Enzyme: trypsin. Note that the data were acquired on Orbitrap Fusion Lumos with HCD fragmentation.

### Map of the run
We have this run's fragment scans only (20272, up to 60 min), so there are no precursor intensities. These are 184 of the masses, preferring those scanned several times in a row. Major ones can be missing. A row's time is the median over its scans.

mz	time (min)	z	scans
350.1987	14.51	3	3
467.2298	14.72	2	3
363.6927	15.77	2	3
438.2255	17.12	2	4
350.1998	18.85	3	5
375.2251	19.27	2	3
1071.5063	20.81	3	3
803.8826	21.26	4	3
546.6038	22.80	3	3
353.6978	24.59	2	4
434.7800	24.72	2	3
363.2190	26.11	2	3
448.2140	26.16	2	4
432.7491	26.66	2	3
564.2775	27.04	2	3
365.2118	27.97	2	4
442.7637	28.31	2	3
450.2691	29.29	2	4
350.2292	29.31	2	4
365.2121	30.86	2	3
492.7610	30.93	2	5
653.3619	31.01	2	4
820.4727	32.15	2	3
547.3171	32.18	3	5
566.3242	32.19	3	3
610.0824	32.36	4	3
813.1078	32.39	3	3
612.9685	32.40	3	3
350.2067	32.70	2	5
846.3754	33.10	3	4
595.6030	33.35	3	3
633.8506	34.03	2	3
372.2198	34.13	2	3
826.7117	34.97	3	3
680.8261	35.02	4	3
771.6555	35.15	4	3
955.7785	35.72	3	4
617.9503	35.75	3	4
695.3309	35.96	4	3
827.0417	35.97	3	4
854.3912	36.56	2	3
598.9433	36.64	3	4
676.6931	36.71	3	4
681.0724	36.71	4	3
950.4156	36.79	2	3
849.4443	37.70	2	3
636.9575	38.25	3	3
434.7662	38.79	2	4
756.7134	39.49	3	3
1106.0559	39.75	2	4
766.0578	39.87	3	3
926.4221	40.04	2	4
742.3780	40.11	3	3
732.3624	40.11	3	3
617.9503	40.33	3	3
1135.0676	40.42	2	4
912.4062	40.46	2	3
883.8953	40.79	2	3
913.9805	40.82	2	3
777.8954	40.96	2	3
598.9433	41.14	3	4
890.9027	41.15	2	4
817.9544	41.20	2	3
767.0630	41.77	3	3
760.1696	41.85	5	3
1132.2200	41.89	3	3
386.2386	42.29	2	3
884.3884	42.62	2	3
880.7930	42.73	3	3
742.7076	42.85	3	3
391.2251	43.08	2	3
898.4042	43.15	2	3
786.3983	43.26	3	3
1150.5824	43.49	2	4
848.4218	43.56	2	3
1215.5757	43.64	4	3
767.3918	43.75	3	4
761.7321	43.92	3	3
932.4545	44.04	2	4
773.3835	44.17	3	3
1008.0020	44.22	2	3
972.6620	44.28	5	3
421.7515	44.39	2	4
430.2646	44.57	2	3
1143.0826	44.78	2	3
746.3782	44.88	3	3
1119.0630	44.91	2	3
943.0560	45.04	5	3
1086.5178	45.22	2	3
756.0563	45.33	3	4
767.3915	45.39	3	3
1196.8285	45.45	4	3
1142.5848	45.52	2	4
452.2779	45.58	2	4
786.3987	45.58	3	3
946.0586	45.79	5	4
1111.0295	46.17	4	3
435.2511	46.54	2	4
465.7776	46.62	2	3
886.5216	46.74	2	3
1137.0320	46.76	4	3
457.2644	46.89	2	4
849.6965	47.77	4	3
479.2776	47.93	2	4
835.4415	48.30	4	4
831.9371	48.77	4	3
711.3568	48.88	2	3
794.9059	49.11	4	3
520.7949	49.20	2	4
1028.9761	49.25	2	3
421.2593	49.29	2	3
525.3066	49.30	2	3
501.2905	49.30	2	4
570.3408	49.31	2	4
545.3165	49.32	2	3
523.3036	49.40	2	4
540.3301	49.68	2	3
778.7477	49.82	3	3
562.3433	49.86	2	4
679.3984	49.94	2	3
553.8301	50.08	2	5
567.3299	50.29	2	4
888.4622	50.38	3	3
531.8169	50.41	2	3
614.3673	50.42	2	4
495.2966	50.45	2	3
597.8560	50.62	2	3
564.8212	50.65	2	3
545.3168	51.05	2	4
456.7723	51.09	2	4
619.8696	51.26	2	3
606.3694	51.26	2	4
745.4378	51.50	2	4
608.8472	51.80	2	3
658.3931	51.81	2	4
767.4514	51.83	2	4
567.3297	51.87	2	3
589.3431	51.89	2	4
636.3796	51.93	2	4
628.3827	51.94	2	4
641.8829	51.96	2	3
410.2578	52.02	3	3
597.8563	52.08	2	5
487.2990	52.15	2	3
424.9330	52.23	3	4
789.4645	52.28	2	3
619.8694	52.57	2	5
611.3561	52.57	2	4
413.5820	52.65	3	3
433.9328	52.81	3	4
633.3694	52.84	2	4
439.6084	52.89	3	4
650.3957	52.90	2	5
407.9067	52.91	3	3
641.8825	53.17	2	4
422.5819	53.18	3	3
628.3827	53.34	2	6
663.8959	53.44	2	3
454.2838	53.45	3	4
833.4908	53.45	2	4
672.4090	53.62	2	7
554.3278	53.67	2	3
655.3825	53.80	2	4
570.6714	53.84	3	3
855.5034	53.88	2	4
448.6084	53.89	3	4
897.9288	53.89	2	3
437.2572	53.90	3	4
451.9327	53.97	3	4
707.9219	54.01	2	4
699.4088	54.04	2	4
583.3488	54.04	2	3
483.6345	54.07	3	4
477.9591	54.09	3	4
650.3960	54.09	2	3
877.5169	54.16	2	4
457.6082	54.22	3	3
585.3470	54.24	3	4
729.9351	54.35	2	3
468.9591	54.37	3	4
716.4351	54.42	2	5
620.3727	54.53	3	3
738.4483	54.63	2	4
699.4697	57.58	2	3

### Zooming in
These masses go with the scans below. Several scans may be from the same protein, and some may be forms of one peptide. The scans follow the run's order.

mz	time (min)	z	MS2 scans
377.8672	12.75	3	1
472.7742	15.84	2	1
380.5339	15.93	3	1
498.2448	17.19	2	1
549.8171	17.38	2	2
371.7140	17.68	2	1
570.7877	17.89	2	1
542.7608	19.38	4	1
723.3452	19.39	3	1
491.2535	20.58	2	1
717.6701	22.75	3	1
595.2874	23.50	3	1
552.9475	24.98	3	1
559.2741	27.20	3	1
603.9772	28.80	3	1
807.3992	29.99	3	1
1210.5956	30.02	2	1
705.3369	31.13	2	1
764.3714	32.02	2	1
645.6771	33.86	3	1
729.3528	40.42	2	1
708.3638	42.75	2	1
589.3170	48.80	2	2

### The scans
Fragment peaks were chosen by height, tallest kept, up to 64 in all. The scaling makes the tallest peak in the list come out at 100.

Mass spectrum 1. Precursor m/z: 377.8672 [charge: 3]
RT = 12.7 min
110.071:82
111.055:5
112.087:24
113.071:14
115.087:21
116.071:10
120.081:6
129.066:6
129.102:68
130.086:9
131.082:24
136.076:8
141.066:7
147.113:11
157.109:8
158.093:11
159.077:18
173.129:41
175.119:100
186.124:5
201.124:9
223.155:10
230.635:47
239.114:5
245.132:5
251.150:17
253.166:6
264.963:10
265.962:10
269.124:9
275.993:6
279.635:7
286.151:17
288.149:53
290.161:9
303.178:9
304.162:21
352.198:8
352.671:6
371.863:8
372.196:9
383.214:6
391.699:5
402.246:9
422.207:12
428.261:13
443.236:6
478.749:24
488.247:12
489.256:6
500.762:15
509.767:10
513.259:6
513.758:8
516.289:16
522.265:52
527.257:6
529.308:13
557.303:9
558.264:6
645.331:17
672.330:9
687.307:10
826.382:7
Interpreted peaks: {"112.09": "imm R-NH3", "131.08": "a2", "141.07": "b2-H2O", "157.11": "y1-H2O", "158.09": "y1-NH3", "159.08": "b2", "173.13": "int(SL-CO)", "175.12": "y1", "201.12": "int(SL)", "230.64": "y3++", "279.64": "y4-NH3++", "286.15": "y2-H2O", "288.15": "y4++", "304.16": "y2", "352.67": "y5++", "371.86": "precursor-H2O+++", "372.20": "precursor-NH3+++", "422.21": "y6-NH3++", "428.26": "b4", "443.24": "y3-NH3", "478.75": "y7-NH3++", "522.27": "y8-NH3++", "529.31": "a5", "557.30": "b5", "558.26": "y4-NH3", "672.33": "b6", "687.31": "y5-NH3"}
Candidate sequences:
1. ASLREDRER: very strong, 99%
Probably mixed in: HLTHENVQR [z=3] - b2 251.15, y2 303.18, b3 352.20, y3 402.25, b4 489.26, y4 516.29, y5 645.33

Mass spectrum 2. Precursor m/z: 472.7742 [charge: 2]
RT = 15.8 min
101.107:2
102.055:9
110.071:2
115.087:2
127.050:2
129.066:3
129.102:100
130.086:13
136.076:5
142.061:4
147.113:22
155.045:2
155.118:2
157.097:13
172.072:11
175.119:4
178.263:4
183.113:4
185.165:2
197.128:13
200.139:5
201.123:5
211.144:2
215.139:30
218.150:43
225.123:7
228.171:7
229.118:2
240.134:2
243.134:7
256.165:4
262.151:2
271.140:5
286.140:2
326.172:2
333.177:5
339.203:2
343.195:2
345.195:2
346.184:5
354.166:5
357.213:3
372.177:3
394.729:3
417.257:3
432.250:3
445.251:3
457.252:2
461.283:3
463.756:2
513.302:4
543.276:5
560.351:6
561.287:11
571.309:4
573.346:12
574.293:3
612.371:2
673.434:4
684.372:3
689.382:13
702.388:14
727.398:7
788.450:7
Interpreted peaks: {"101.11": "imm K", "102.06": "imm E", "129.10": "a2", "130.09": "y1-NH3", "147.11": "y1", "157.10": "b2", "200.14": "y2-H2O", "201.12": "y2-NH3", "218.15": "y2", "228.17": "a3", "229.12": "int(EV)", "256.17": "b3", "286.14": "int(VDA)", "333.18": "y3", "339.20": "int(VKE-H2O)", "345.20": "y6++", "357.21": "int(VKE)", "394.73": "y7++", "432.25": "y4", "513.30": "b5", "543.28": "y5-H2O", "561.29": "y5", "612.37": "b6", "689.38": "y6", "727.40": "b7", "788.45": "y7"}
Candidate sequences:
1. GVVKEVDAK: very strong, 99%

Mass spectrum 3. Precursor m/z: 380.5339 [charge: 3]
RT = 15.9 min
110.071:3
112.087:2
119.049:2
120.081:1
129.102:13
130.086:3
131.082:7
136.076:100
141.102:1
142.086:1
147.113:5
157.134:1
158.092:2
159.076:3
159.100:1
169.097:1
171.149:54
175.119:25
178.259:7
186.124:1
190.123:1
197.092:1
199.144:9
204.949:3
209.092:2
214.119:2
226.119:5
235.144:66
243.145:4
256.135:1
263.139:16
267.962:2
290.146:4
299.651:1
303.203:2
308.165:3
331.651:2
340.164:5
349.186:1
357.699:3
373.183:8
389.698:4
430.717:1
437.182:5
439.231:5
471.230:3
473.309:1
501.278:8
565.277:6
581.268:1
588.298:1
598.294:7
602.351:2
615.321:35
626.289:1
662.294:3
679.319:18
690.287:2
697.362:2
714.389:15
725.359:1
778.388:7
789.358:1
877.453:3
Interpreted peaks: {"112.09": "imm R-NH3", "136.08": "imm Y", "158.09": "y1-NH3", "171.15": "a2", "175.12": "y1", "186.12": "int(VN-CO)", "199.14": "b2", "214.12": "int(VN)", "235.14": "int(VY-CO)", "243.15": "int(NK)", "263.14": "int(VY)", "290.15": "y2", "308.17": "y5-CH4SO++", "331.65": "y5-NH3++", "340.16": "y5++", "357.70": "y6-CH4SO++", "373.18": "y3-CH4SO", "389.70": "y6++", "437.18": "y3", "439.23": "y7-CH4SO++", "471.23": "y7++", "501.28": "y4-CH4SO", "565.28": "y4", "615.32": "y5-CH4SO", "662.29": "y5-NH3", "679.32": "y5", "714.39": "y6-CH4SO", "778.39": "y6", "877.45": "y7-CH4SO"}
Candidate sequences:
1. VVYVNKM[Oxidation]DR: very strong, 99%

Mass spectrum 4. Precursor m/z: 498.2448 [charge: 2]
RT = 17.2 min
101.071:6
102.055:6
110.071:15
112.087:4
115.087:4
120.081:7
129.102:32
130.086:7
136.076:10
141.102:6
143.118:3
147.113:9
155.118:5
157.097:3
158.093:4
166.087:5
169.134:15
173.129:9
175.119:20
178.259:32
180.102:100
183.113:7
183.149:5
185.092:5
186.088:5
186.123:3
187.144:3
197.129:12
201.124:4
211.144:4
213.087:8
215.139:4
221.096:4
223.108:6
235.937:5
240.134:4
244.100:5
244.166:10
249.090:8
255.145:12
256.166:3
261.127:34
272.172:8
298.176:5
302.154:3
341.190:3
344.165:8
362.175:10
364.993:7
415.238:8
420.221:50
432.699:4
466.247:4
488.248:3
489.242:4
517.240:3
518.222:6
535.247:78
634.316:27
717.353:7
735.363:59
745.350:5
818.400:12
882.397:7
Interpreted peaks: {"112.09": "imm R-NH3", "158.09": "y1-NH3", "173.13": "int(TV-CO)", "175.12": "y1", "183.11": "int(TV-H2O)", "197.13": "b2-CH4SO", "201.12": "int(TV)", "221.10": "int(M[Oxidation]T-CO)", "249.09": "int(M[Oxidation]T)", "261.13": "b2", "298.18": "b3-CH4SO", "344.17": "b3-H2O", "362.18": "b3", "420.22": "y4", "432.70": "y8-H2O++", "466.25": "precursor-CH4SO++", "489.24": "precursor-H2O++", "517.24": "y5-H2O", "518.22": "y5-NH3", "535.25": "y5", "634.32": "y6", "717.35": "y7-H2O", "735.36": "y7", "818.40": "y8-CH4SO", "882.40": "y8"}
Candidate sequences:
1. IM[Oxidation]TVN[Deamidated]GTSR: very strong, 99%

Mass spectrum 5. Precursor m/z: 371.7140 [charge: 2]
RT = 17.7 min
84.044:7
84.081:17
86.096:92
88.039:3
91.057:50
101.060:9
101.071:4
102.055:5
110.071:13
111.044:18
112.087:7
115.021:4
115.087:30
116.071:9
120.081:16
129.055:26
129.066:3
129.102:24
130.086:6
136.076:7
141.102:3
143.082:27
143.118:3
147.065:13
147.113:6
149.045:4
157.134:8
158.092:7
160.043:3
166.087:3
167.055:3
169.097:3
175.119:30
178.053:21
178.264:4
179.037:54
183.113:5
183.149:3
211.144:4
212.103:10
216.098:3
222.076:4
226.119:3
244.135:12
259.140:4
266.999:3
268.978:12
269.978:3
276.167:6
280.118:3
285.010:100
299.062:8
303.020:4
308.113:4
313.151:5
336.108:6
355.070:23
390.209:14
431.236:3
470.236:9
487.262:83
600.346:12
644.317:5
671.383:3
Interpreted peaks: {"86.10": "imm L/I", "112.09": "imm R-NH3", "115.09": "a2", "143.08": "b2", "158.09": "y1-NH3", "175.12": "y1", "244.14": "y4++", "259.14": "y2-NH3", "276.17": "y2", "313.15": "int(PNT)", "390.21": "y3", "470.24": "y4-NH3", "487.26": "y4", "600.35": "y5", "671.38": "y6"}
Candidate sequences:
1. AALPNTR: very strong, 99%

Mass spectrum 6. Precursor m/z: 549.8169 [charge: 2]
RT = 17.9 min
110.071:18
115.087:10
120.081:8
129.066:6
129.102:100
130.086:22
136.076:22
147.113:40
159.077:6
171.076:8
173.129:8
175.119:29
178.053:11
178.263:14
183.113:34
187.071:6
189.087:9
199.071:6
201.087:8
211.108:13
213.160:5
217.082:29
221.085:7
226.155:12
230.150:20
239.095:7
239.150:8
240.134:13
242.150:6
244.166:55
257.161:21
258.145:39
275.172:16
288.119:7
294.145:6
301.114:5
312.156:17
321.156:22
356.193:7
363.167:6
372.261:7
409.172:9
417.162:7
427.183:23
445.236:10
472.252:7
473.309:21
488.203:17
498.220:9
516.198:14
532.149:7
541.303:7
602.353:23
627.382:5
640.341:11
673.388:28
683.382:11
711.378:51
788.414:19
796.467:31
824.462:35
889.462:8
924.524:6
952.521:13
Interpreted peaks: {"129.10": "y1-H2O", "130.09": "y1-NH3", "147.11": "y1", "240.13": "int(PAA)", "257.16": "y2-H2O", "258.15": "y2-NH3", "275.17": "y2", "356.19": "b7++", "472.25": "b4", "541.30": "precursor-NH3++", "627.38": "y6", "640.34": "b6", "683.38": "a7", "711.38": "b7", "796.47": "a8", "824.46": "b8", "924.52": "a9", "952.52": "b9"}
Candidate sequences:
1. SREVPAAIQK: strong, 95%

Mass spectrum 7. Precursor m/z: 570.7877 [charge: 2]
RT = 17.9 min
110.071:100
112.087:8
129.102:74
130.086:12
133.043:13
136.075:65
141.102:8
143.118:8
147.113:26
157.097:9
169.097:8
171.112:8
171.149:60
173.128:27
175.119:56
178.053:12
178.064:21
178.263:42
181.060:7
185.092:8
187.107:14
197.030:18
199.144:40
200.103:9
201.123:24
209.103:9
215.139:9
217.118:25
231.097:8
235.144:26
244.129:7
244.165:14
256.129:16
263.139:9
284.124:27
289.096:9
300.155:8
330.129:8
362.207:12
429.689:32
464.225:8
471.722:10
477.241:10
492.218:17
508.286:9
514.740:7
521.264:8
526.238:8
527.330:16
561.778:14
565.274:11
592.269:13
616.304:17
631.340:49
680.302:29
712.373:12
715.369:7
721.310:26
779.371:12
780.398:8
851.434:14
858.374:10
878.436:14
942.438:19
Against scan 3, the neutral mass is about 0.98 Da heavier. Shared peaks include scan 3's b2, y1 and y4. Shifted by that mass, divided by the ion's charge: scan 3's y5 to 680.30, y6 to 779.37, y7++ to 471.72.
Interpreted peaks: {"112.09": "imm R-NH3", "136.08": "imm Y", "171.15": "a2", "175.12": "y1", "199.14": "b2", "362.21": "b3", "471.72": "y7++", "561.78": "precursor-H2O++", "565.27": "y4", "616.30": "y5-CH4SO", "680.30": "y5", "715.37": "y6-CH4SO", "779.37": "y6", "851.43": "b7", "878.44": "y7-CH4SO", "942.44": "y7"}
Candidate sequences:
1. VVYVN[Deamidated]KM[Oxidation]DR: very strong, 99%

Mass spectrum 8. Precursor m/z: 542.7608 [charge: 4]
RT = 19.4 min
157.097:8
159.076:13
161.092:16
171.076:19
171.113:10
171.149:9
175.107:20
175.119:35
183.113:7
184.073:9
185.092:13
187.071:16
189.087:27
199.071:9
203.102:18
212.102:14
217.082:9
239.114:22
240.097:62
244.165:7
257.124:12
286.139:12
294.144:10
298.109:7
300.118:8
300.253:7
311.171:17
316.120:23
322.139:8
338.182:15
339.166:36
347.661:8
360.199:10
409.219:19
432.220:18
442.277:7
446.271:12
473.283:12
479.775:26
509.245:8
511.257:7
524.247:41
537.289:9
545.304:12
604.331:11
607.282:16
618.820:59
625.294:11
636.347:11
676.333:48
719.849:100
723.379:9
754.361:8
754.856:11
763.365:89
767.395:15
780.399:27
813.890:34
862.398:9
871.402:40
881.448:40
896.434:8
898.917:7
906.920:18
Interpreted peaks: {"159.08": "int(AD-CO)", "161.09": "int(TS-CO)", "171.08": "int(TS-H2O)", "171.11": "int(VA)", "175.12": "y1", "187.07": "int(AD)", "189.09": "int(TS)", "199.07": "int(DT-H2O)", "217.08": "int(DT)", "239.11": "b2-H2O", "240.10": "b2-NH3", "257.12": "b2", "286.14": "int(VAD)", "338.18": "b3-H2O", "339.17": "b3-NH3", "409.22": "b4-H2O", "432.22": "y3", "479.78": "y7++", "509.25": "y12+++", "524.25": "b5-H2O", "537.29": "y8++", "545.30": "y4", "618.82": "y9++", "625.29": "b6-H2O", "676.33": "y10++", "719.85": "y11++", "754.36": "y12-H2O++", "754.86": "y12-NH3++", "763.37": "y12++", "813.89": "y13++", "862.40": "y14-H2O++", "871.40": "y14++", "906.92": "y15++"}
Candidate sequences:
1. QQVADTSSDYDREKLQER: very strong, 99%
Probably mixed in: TTTGSYIANR [z=2] - b2 203.10, y3 360.20, y4 473.28, y5 636.35, y6 723.38, y7 780.40, y8 881.45

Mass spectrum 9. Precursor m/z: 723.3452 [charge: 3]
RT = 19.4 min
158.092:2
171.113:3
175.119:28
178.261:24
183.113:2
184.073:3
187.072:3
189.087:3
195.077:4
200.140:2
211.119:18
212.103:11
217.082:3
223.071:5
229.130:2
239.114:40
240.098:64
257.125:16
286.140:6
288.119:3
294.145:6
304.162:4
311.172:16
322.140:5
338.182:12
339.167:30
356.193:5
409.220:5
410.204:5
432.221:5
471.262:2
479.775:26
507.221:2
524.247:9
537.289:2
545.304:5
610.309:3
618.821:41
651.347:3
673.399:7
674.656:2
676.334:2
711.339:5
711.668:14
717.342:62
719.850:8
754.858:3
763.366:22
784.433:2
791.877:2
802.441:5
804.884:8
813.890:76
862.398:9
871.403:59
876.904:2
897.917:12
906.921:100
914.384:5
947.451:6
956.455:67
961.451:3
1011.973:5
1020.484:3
Same neutral mass as scan 8, at another charge and at about the same time. Recurring here: that scan's y8++, y9++, y10++, y11++, y12++, y13++, y14++ and y15++.
Interpreted peaks: {"158.09": "y1-NH3", "171.11": "int(VA)", "175.12": "y1", "187.07": "int(AD)", "189.09": "int(TS)", "217.08": "int(DT)", "229.13": "a2", "239.11": "b2-H2O", "240.10": "b2-NH3", "257.13": "b2", "286.14": "int(VAD)", "288.12": "int(ADT)", "304.16": "y2", "338.18": "b3-H2O", "339.17": "b3-NH3", "356.19": "b3", "409.22": "b4-H2O", "410.20": "b4-NH3", "432.22": "y3", "471.26": "y7-NH3++", "479.78": "y7++", "524.25": "b5-H2O", "537.29": "y8++", "545.30": "y4", "610.31": "y9-NH3++", "618.82": "y9++", "673.40": "y5", "676.33": "y10++", "711.34": "y11-NH3++", "717.34": "precursor-H2O+++", "719.85": "y11++", "754.86": "y12-NH3++", "763.37": "y12++", "784.43": "y6-H2O", "802.44": "y6", "804.88": "y13-H2O++", "813.89": "y13++", "862.40": "y14-H2O++", "871.40": "y14++", "897.92": "y15-H2O++", "906.92": "y15++", "914.38": "b9-H2O", "947.45": "y16-H2O++", "956.46": "y16++", "1011.97": "y17-NH3++", "1020.48": "y17++"}
Candidate sequences:
1. QQVADTSSDYDREKLQER: very strong, 99%

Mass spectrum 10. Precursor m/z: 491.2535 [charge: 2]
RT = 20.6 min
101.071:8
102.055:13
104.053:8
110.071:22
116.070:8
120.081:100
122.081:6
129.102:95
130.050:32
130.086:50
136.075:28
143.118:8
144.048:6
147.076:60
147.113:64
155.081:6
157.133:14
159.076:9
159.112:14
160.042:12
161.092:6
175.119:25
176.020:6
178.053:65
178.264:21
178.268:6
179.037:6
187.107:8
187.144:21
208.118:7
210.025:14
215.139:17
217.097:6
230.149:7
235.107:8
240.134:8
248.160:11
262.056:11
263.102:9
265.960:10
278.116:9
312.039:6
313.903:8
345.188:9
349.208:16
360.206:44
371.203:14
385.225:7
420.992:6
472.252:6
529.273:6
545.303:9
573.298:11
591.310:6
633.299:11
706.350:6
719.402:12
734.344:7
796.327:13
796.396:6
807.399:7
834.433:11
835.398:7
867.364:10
Interpreted peaks: {"120.08": "imm F", "129.10": "y1-H2O", "130.09": "y1-NH3", "147.11": "y1", "230.15": "y2-H2O", "235.11": "a2", "248.16": "y2", "263.10": "b2", "349.21": "y3", "360.21": "y6++", "371.20": "int(DVR)", "472.25": "int(VRDT)", "633.30": "b5", "706.35": "a6", "719.40": "y6", "734.34": "b6", "807.40": "a7", "834.43": "y7", "835.40": "b7"}
Candidate sequences:
1. FDVRDTTK: very strong, 98%

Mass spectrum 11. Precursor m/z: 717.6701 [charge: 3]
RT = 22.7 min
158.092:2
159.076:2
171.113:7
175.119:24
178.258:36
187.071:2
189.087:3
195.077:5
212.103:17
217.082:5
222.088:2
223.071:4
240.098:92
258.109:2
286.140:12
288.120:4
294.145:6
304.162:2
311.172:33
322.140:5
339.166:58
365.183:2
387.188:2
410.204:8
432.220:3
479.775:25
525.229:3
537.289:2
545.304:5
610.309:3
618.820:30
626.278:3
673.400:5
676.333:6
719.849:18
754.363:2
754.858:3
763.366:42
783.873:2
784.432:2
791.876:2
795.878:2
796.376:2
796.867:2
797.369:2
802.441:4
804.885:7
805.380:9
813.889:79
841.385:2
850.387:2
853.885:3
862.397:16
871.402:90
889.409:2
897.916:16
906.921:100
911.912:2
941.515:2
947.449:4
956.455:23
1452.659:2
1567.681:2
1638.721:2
Relative to scan 9, the neutral mass is about 17.03 Da lighter. Recurring here: that scan's y9++, y10++, y11++, y12++, y13++, y14++, y15++ and y16++. Moved by the same mass: that scan's b2 to 240.10, b3 to 339.17.
Interpreted peaks: {"158.09": "y1-NH3", "159.08": "int(AD-CO)", "171.11": "int(VA)", "175.12": "y1", "187.07": "int(AD)", "189.09": "int(TS)", "212.10": "a2", "217.08": "int(DT)", "222.09": "b2-H2O", "223.07": "b2-NH3", "240.10": "b2", "258.11": "int(QE)", "286.14": "int(VAD)", "288.12": "int(ADT)", "304.16": "y2", "311.17": "a3", "322.14": "b3-NH3", "339.17": "b3", "387.19": "int(VADT)", "410.20": "b4", "432.22": "y3", "479.78": "y7++", "525.23": "b5", "537.29": "y8++", "545.30": "y4", "610.31": "y9-NH3++", "618.82": "y9++", "626.28": "b6", "673.40": "y5", "676.33": "y10++", "719.85": "y11++", "754.36": "y12-H2O++", "754.86": "y12-NH3++", "763.37": "y12++", "784.43": "y6-H2O", "802.44": "y6", "804.89": "y13-H2O++", "805.38": "y13-NH3++", "813.89": "y13++", "862.40": "y14-H2O++", "871.40": "y14++", "897.92": "y15-H2O++", "906.92": "y15++", "941.52": "y7-NH3", "947.45": "y16-H2O++", "956.46": "y16++"}
Candidate sequences:
1. [Gln->pyro-Glu]-QQVADTSSDYDREKLQER: very strong, 99%

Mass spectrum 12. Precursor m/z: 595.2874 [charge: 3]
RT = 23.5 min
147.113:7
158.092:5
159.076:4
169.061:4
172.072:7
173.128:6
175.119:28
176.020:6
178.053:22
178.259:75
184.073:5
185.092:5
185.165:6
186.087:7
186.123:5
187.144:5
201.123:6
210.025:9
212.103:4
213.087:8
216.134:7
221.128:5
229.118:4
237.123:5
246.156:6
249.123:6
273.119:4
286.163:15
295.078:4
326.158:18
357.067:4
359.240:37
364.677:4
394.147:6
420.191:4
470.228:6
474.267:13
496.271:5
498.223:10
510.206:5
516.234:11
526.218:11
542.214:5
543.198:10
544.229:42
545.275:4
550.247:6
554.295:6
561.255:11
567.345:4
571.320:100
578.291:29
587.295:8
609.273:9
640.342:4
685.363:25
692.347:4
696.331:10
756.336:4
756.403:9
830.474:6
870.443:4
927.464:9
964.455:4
Interpreted peaks: {"158.09": "y1-NH3", "159.08": "int(TG)", "172.07": "int(GN)", "175.12": "y1", "185.09": "int(PD-CO)", "186.09": "int(NA)", "201.12": "int(DL-CO)", "212.10": "int(NP)", "213.09": "int(PD)", "216.13": "b2", "221.13": "int(FT-CO)", "229.12": "int(DL)", "246.16": "y2", "249.12": "int(FT)", "273.12": "int(TGN)", "286.16": "y5++", "295.08": "int(M[Oxidation]M[Oxidation])", "359.24": "y3", "394.15": "int(M[Oxidation]M[Oxidation]V)", "420.19": "b7-H2O++", "474.27": "y4", "510.21": "b4", "545.28": "b5-CH4SO", "550.25": "b10++", "554.30": "y5-NH3", "571.32": "y5", "609.27": "b5", "685.36": "y6", "692.35": "b6-CH4SO", "756.34": "b6", "756.40": "y7", "870.44": "y8", "927.46": "y9", "964.46": "b9-CH4SO"}
Candidate sequences:
1. SKM[Oxidation]M[Oxidation]VFTGNANPDLAR: very strong, 99%

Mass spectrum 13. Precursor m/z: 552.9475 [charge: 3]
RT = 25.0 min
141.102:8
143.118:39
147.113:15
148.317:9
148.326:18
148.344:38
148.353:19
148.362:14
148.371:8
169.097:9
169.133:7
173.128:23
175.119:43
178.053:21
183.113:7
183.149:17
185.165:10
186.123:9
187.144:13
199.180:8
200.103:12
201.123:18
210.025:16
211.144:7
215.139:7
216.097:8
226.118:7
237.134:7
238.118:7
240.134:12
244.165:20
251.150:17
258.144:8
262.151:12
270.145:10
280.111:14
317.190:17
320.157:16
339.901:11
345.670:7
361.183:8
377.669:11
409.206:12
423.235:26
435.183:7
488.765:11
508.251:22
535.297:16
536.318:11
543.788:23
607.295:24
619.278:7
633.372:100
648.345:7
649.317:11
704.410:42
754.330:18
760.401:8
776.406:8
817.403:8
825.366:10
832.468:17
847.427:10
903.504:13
Interpreted peaks: {"175.12": "y1", "251.15": "b2", "317.19": "y5++", "377.67": "b7++", "423.24": "y3", "536.32": "y4", "607.30": "b6", "633.37": "y5", "704.41": "y6", "754.33": "b7", "825.37": "b8", "832.47": "y7", "903.50": "y8"}
Candidate sequences:
1. LHGNQGM[Oxidation]AQAPITFR: very strong, 99%

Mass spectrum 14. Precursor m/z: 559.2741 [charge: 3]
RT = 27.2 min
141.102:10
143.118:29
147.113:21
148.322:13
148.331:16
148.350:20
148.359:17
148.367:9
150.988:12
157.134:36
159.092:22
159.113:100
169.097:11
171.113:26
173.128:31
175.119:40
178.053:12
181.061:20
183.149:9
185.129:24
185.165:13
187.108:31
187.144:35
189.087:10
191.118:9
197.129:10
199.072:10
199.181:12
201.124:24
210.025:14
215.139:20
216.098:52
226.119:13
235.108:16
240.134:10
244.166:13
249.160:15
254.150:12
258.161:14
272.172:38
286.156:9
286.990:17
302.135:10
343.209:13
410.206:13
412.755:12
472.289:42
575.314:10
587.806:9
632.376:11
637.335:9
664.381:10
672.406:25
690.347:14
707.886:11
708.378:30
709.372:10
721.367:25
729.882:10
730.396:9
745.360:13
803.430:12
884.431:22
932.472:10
Interpreted peaks: {"159.11": "a2", "169.10": "b2-H2O", "175.12": "y1", "187.11": "b2", "302.14": "b3", "343.21": "y3", "721.37": "y6", "745.36": "y12++", "884.43": "y7"}
Candidate sequences:
1. SVDFTNKYYNTPAR: strong, 90%

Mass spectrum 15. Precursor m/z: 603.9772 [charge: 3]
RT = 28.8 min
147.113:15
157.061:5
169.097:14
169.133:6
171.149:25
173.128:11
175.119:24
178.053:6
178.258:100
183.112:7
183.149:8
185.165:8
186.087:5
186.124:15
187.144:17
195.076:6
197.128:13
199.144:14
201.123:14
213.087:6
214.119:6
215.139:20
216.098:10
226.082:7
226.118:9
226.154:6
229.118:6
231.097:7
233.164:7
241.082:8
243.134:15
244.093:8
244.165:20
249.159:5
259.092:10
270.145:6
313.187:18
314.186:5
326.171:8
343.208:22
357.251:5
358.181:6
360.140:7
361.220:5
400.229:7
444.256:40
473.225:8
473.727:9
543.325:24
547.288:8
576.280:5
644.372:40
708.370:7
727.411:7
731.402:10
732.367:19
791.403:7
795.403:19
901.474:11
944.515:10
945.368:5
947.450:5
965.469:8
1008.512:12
Interpreted peaks: {"175.12": "y1", "186.09": "b2", "214.12": "y4-NH3++", "270.15": "int(TPA)", "314.19": "b3", "343.21": "y3", "444.26": "y4", "543.33": "y5", "576.28": "b5", "644.37": "y6", "727.41": "y7-CH4SO", "732.37": "b7", "791.40": "y7", "901.47": "y9-CH4SO", "965.47": "y9"}
Candidate sequences:
1. ANKFDGVISSM[Oxidation]TVTPAR: very strong, 99%
Probably mixed in: VVNVSSIM[Oxidation]SVR [z=2] - b2 199.14, b3 313.19, y3 361.22, y6 708.37, y7 795.40, y9 1008.51

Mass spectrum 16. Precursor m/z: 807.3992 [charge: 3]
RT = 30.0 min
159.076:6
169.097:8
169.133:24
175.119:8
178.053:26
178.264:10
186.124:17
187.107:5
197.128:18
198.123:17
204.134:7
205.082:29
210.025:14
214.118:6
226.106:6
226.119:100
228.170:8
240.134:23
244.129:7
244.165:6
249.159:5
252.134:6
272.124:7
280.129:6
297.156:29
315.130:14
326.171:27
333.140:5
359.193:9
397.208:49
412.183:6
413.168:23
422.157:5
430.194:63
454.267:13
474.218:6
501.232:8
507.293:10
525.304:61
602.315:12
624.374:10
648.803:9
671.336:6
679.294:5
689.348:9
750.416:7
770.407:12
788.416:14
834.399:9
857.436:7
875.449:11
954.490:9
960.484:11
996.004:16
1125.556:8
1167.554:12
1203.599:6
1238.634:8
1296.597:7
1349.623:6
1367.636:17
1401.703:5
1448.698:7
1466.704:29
Interpreted peaks: {"159.08": "b2", "169.10": "int(AP)", "169.13": "int(PV-CO)", "187.11": "int(SV)", "197.13": "int(PV)", "198.12": "int(PQ-CO)", "205.08": "y2", "226.12": "int(PQ)", "228.17": "int(VK)", "240.13": "b3-H2O", "244.13": "int(DK)", "297.16": "int(APQ)", "315.13": "y3-H2O", "326.17": "int(PVE)", "333.14": "y3", "359.19": "b4", "397.21": "int(PVEA)", "412.18": "y4-H2O", "413.17": "y4-NH3", "422.16": "int(YEE)", "430.19": "y4", "454.27": "int(KPVE)", "474.22": "b5", "501.23": "y5", "602.32": "b6", "648.80": "b12++", "671.34": "b7-H2O", "689.35": "b7", "770.41": "b8-H2O", "788.42": "b8", "857.44": "b9-H2O", "875.45": "b9", "954.49": "y9", "960.48": "b18++", "996.00": "b19++", "1167.55": "b11", "1296.60": "b12", "1349.62": "b13-H2O", "1367.64": "b13", "1448.70": "b14-H2O", "1466.70": "b14"}
Candidate sequences:
1. ASVTDKSVSYEEAVKPVEAPQAD: very strong, 99%

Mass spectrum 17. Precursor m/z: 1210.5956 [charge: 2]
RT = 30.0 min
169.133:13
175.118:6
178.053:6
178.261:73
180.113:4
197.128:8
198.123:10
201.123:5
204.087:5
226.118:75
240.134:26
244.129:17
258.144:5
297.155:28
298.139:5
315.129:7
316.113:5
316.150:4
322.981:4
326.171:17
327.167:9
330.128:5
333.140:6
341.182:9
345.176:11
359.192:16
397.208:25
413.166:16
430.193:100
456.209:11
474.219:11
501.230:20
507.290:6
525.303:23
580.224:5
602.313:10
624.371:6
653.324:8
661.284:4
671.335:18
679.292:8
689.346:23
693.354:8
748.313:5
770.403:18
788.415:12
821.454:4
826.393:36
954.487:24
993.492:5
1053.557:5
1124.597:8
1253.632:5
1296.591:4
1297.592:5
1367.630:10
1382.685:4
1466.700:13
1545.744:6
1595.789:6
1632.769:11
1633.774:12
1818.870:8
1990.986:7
The same neutral mass as scan 16, in a different charge state and at about the same time. The peaks in common include that scan's b8, b12, b13, b14, y3, y4, y5 and y9.
Interpreted peaks: {"169.13": "int(PV-CO)", "197.13": "int(PV)", "198.12": "int(PQ-CO)", "201.12": "int(VT)", "226.12": "int(PQ)", "240.13": "b3-H2O", "244.13": "int(DK)", "258.14": "b3", "297.16": "int(APQ)", "298.14": "int(EAP)", "315.13": "y3-H2O", "316.11": "y3-NH3", "316.15": "int(VTD)", "326.17": "int(PVE)", "327.17": "int(TDK-H2O)", "330.13": "int(EEA)", "333.14": "y3", "341.18": "b4-H2O", "345.18": "int(TDK)", "359.19": "b4", "397.21": "int(PVEA)", "413.17": "y4-NH3", "430.19": "y4", "456.21": "b5-H2O", "474.22": "b5", "501.23": "y5", "602.31": "b6", "671.34": "b7-H2O", "689.35": "b7", "770.40": "b8-H2O", "788.42": "b8", "826.39": "y8", "954.49": "y9", "1053.56": "y10", "1124.60": "y11", "1253.63": "y12", "1296.59": "b12", "1297.59": "b12 isotope", "1367.63": "b13", "1382.69": "y13", "1466.70": "b14", "1545.74": "y14", "1632.77": "y15", "1633.77": "y15 isotope", "1818.87": "y17", "1990.99": "b19"}
Candidate sequences:
1. ASVTDKSVSYEEAVKPVEAPQAD: very strong, 99%

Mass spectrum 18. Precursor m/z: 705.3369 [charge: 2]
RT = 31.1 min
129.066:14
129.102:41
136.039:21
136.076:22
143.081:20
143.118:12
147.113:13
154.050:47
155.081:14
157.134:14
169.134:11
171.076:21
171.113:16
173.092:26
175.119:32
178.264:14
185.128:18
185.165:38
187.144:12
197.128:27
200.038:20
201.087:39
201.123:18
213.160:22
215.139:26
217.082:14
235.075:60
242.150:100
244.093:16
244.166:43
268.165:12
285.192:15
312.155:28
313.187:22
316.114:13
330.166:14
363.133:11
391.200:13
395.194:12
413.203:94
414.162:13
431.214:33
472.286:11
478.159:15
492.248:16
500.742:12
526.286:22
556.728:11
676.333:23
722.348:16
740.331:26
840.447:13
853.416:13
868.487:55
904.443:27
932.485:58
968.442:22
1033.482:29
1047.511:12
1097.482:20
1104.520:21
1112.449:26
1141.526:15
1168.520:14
Interpreted peaks: {"129.07": "b2", "129.10": "y1-H2O", "147.11": "y1", "242.15": "b3", "244.17": "y2", "285.19": "a4", "312.16": "int(DLT-H2O)", "313.19": "b4", "316.11": "int(AED)", "330.17": "int(DLT)", "391.20": "y3", "492.25": "y4", "676.33": "y6-CH4SO", "740.33": "y6", "853.42": "y7", "904.44": "y8-CH4SO", "968.44": "y8", "1033.48": "y9-CH4SO", "1097.48": "y9", "1104.52": "y10-CH4SO", "1168.52": "y10"}
Candidate sequences:
1. AGLAEDLTM[Oxidation]TM[Oxidation]PK: very strong, 99%

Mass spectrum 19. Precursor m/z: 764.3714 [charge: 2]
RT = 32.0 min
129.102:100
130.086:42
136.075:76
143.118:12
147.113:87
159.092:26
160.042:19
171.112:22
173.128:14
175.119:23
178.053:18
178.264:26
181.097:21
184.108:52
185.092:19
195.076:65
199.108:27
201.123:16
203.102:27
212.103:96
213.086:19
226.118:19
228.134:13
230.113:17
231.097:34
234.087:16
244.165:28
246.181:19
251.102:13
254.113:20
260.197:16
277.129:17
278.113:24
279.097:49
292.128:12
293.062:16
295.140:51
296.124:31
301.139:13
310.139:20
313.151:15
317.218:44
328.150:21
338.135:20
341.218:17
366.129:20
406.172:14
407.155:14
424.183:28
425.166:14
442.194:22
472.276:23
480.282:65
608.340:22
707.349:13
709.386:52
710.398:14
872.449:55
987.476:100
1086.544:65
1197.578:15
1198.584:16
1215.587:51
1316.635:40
Interpreted peaks: {"129.10": "y1-H2O", "130.09": "y1-NH3", "136.08": "imm Y", "143.12": "int(GI-CO)", "147.11": "y1", "171.11": "int(GI)", "181.10": "int(PT-H2O)", "184.11": "a2", "195.08": "b2-NH3", "199.11": "int(PT)", "203.10": "int(TE-CO)", "212.10": "b2", "213.09": "int(TE-H2O)", "230.11": "int(TQ)", "231.10": "int(TE)", "251.10": "int(DY-CO)", "260.20": "y2", "279.10": "int(DY)", "292.13": "int(QY)", "295.14": "b3-H2O", "296.12": "b3-NH3", "310.14": "int(PTE-H2O)", "313.15": "b3", "317.22": "y3", "328.15": "int(PTE)", "424.18": "b4-H2O", "425.17": "b4-NH3", "442.19": "b4", "480.28": "y4", "608.34": "y5", "707.35": "y12++", "709.39": "y6", "872.45": "y7", "987.48": "y8", "1086.54": "y9", "1197.58": "y10-H2O", "1198.58": "y10-H2O isotope", "1215.59": "y10", "1316.64": "y11"}
Candidate sequences:
1. NPTEVDYTQYGIK: very strong, 99%

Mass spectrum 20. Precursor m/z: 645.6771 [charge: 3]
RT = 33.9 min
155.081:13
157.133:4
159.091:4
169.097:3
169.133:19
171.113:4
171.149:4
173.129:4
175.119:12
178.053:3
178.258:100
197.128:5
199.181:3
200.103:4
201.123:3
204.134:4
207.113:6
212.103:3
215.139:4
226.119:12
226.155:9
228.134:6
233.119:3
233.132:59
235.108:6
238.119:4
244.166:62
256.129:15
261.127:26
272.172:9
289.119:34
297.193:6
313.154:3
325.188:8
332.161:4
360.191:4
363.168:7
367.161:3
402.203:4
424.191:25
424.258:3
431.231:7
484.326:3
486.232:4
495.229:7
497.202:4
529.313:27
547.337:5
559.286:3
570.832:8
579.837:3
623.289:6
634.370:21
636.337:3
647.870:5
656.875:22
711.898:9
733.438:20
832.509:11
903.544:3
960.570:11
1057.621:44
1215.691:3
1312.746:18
Interpreted peaks: {"155.08": "int(PG)", "171.11": "int(AV)", "175.12": "y1", "197.13": "b2-CH4SO", "200.10": "int(AQ)", "207.11": "int(YA-CO)", "226.12": "int(QP)", "226.16": "int(KP)", "228.13": "int(GAV)", "233.13": "a2", "235.11": "int(YA)", "238.12": "int(PGT-H2O)", "256.13": "int(PGT)", "261.13": "b2", "272.17": "y2", "313.15": "int(GTPG)", "325.19": "int(PGAV)", "360.19": "b3-CH4SO", "363.17": "int(YAQ)", "424.19": "b3", "424.26": "int(PGAVV)", "431.23": "b4-CH4SO", "495.23": "b4", "529.31": "y10++", "547.34": "y4", "559.29": "b5-CH4SO", "570.83": "y11-H2O++", "579.84": "y11++", "623.29": "b5", "634.37": "y5", "647.87": "y13-H2O++", "656.88": "y13++", "711.90": "y14-H2O++", "733.44": "y6", "832.51": "y7", "903.54": "y8", "960.57": "y9", "1057.62": "y10", "1215.69": "y12", "1312.75": "y13"}
Candidate sequences:
1. M[Oxidation]IYAQPGTPGAVVSFKPR: very strong, 99%

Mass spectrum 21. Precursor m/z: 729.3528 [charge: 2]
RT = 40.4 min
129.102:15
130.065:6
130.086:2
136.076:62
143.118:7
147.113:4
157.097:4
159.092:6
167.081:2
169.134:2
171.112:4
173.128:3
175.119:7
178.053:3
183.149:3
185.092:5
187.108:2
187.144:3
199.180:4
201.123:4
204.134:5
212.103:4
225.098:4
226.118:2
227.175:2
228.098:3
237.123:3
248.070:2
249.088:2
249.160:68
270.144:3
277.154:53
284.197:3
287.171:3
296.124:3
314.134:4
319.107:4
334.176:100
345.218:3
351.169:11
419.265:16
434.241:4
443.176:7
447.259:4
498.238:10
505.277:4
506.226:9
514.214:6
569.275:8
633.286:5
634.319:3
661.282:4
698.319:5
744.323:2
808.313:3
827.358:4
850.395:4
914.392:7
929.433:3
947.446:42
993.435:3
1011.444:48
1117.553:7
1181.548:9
Interpreted peaks: {"129.10": "y1-H2O", "130.09": "y1-NH3", "136.08": "imm Y", "143.12": "int(LG-CO)", "147.11": "y1", "157.10": "int(PS-CO)", "167.08": "int(PS-H2O)", "171.11": "int(LG)", "185.09": "int(PS)", "187.11": "y2-NH3", "204.13": "y2", "249.16": "a2", "277.15": "b2", "284.20": "int(LGL)", "287.17": "y3-CH4SO", "296.12": "int(PSE-H2O)", "314.13": "int(PSE)", "334.18": "b3", "351.17": "y3", "419.27": "a4", "434.24": "y4-CH4SO", "443.18": "int(PSEE)", "447.26": "b4", "498.24": "y4", "505.28": "y5-CH4SO", "506.23": "y9++", "514.21": "int(PSEEA)", "569.28": "y5", "634.32": "y6-CH4SO", "661.28": "int(PSEEAF)", "698.32": "y6", "827.36": "y7", "850.40": "y8-CH4SO", "914.39": "y8", "947.45": "y9-CH4SO", "993.44": "y9-H2O", "1011.44": "y9", "1117.55": "y11-CH4SO", "1181.55": "y11"}
Candidate sequences:
1. YLGLPSEEAFM[Oxidation]GK: very strong, 99%

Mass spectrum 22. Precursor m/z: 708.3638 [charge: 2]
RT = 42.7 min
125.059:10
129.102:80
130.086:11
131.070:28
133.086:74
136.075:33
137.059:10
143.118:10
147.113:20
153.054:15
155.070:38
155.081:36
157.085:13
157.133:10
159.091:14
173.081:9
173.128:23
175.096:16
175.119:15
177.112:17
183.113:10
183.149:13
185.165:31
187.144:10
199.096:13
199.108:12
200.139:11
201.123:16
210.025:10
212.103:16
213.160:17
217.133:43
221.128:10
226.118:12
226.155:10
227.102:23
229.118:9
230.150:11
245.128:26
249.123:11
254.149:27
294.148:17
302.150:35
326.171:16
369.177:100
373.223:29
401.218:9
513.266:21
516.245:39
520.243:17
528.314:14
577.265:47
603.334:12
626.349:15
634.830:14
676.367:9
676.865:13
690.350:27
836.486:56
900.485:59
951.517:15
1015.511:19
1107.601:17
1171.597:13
Interpreted peaks: {"129.10": "y1-H2O", "130.09": "y1-NH3", "147.11": "y1", "217.13": "a2", "230.15": "y2-CH4SO", "245.13": "b2", "254.15": "int(PGV)", "294.15": "y2", "302.15": "b3", "326.17": "int(DPI)", "369.18": "int(PGVD)", "373.22": "a4", "401.22": "b4", "513.27": "y5-CH4SO", "516.25": "b5", "520.24": "y4", "577.27": "y5", "626.35": "y6-CH4SO", "634.83": "y12++", "676.37": "precursor-CH4SO++", "676.87": "precursor-CH4SO++ isotope", "690.35": "y6", "836.49": "y8-CH4SO", "900.49": "y8", "951.52": "y9-CH4SO", "1015.51": "y9", "1107.60": "y11-CH4SO", "1171.60": "y11"}
Candidate sequences:
1. FPGVDPILGPEM[Oxidation]K: very strong, 99%

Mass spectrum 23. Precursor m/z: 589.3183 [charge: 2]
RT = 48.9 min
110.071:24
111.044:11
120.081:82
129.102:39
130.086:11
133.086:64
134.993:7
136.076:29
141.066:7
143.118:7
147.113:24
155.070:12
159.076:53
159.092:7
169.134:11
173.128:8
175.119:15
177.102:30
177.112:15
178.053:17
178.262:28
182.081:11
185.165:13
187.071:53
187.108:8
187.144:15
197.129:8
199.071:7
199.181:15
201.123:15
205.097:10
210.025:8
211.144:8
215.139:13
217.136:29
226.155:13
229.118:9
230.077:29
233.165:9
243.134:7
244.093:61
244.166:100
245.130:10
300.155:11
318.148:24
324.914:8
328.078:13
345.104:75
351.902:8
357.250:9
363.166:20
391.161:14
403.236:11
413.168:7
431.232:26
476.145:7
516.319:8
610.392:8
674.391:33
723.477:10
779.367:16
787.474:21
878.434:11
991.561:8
Interpreted peaks: {"120.08": "imm F", "129.10": "y1-H2O", "130.09": "y1-NH3", "147.11": "y1", "159.08": "a2", "187.07": "b2", "226.16": "y2-H2O", "244.09": "b3", "244.17": "y2", "318.15": "int(LGM[Oxidation])", "357.25": "y3", "363.17": "a4", "391.16": "b4", "431.23": "int(LGM[Oxidation]I)", "610.39": "y6-CH4SO", "674.39": "y6", "723.48": "y7-CH4SO", "787.47": "y7", "991.56": "y9"}
Candidate sequences:
1. DAGFLGM[Oxidation]IIPK: very strong, 99%

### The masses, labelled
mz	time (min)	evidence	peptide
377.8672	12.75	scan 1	ASLREDRER
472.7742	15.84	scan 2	GVVKEVDAK
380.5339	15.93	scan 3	VVYVNKM[Oxidation]DR
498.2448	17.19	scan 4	IM[Oxidation]TVN[Deamidated]GTSR
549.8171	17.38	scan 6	SREVPAAIQK
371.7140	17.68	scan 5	AALPNTR
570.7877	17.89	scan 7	VVYVN[Deamidated]KM[Oxidation]DR
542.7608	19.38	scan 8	QQVADTSSDYDREKLQER
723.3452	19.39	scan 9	QQVADTSSDYDREKLQER
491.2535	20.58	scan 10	FDVRDTTK
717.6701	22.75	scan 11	[Gln->pyro-Glu]-QQVADTSSDYDREKLQER
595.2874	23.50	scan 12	SKM[Oxidation]M[Oxidation]VFTGNANPDLAR
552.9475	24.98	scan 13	LHGNQGM[Oxidation]AQAPITFR
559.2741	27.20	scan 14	SVDFTNKYYNTPAR
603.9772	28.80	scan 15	ANKFDGVISSM[Oxidation]TVTPAR
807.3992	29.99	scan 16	ASVTDKSVSYEEAVKPVEAPQAD
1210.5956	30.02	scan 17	ASVTDKSVSYEEAVKPVEAPQAD
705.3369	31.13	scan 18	AGLAEDLTM[Oxidation]TM[Oxidation]PK
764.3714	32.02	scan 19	NPTEVDYTQYGIK
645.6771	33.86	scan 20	M[Oxidation]IYAQPGTPGAVVSFKPR
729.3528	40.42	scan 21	YLGLPSEEAFM[Oxidation]GK
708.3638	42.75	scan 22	FPGVDPILGPEM[Oxidation]K
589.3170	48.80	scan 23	DAGFLGM[Oxidation]IIPK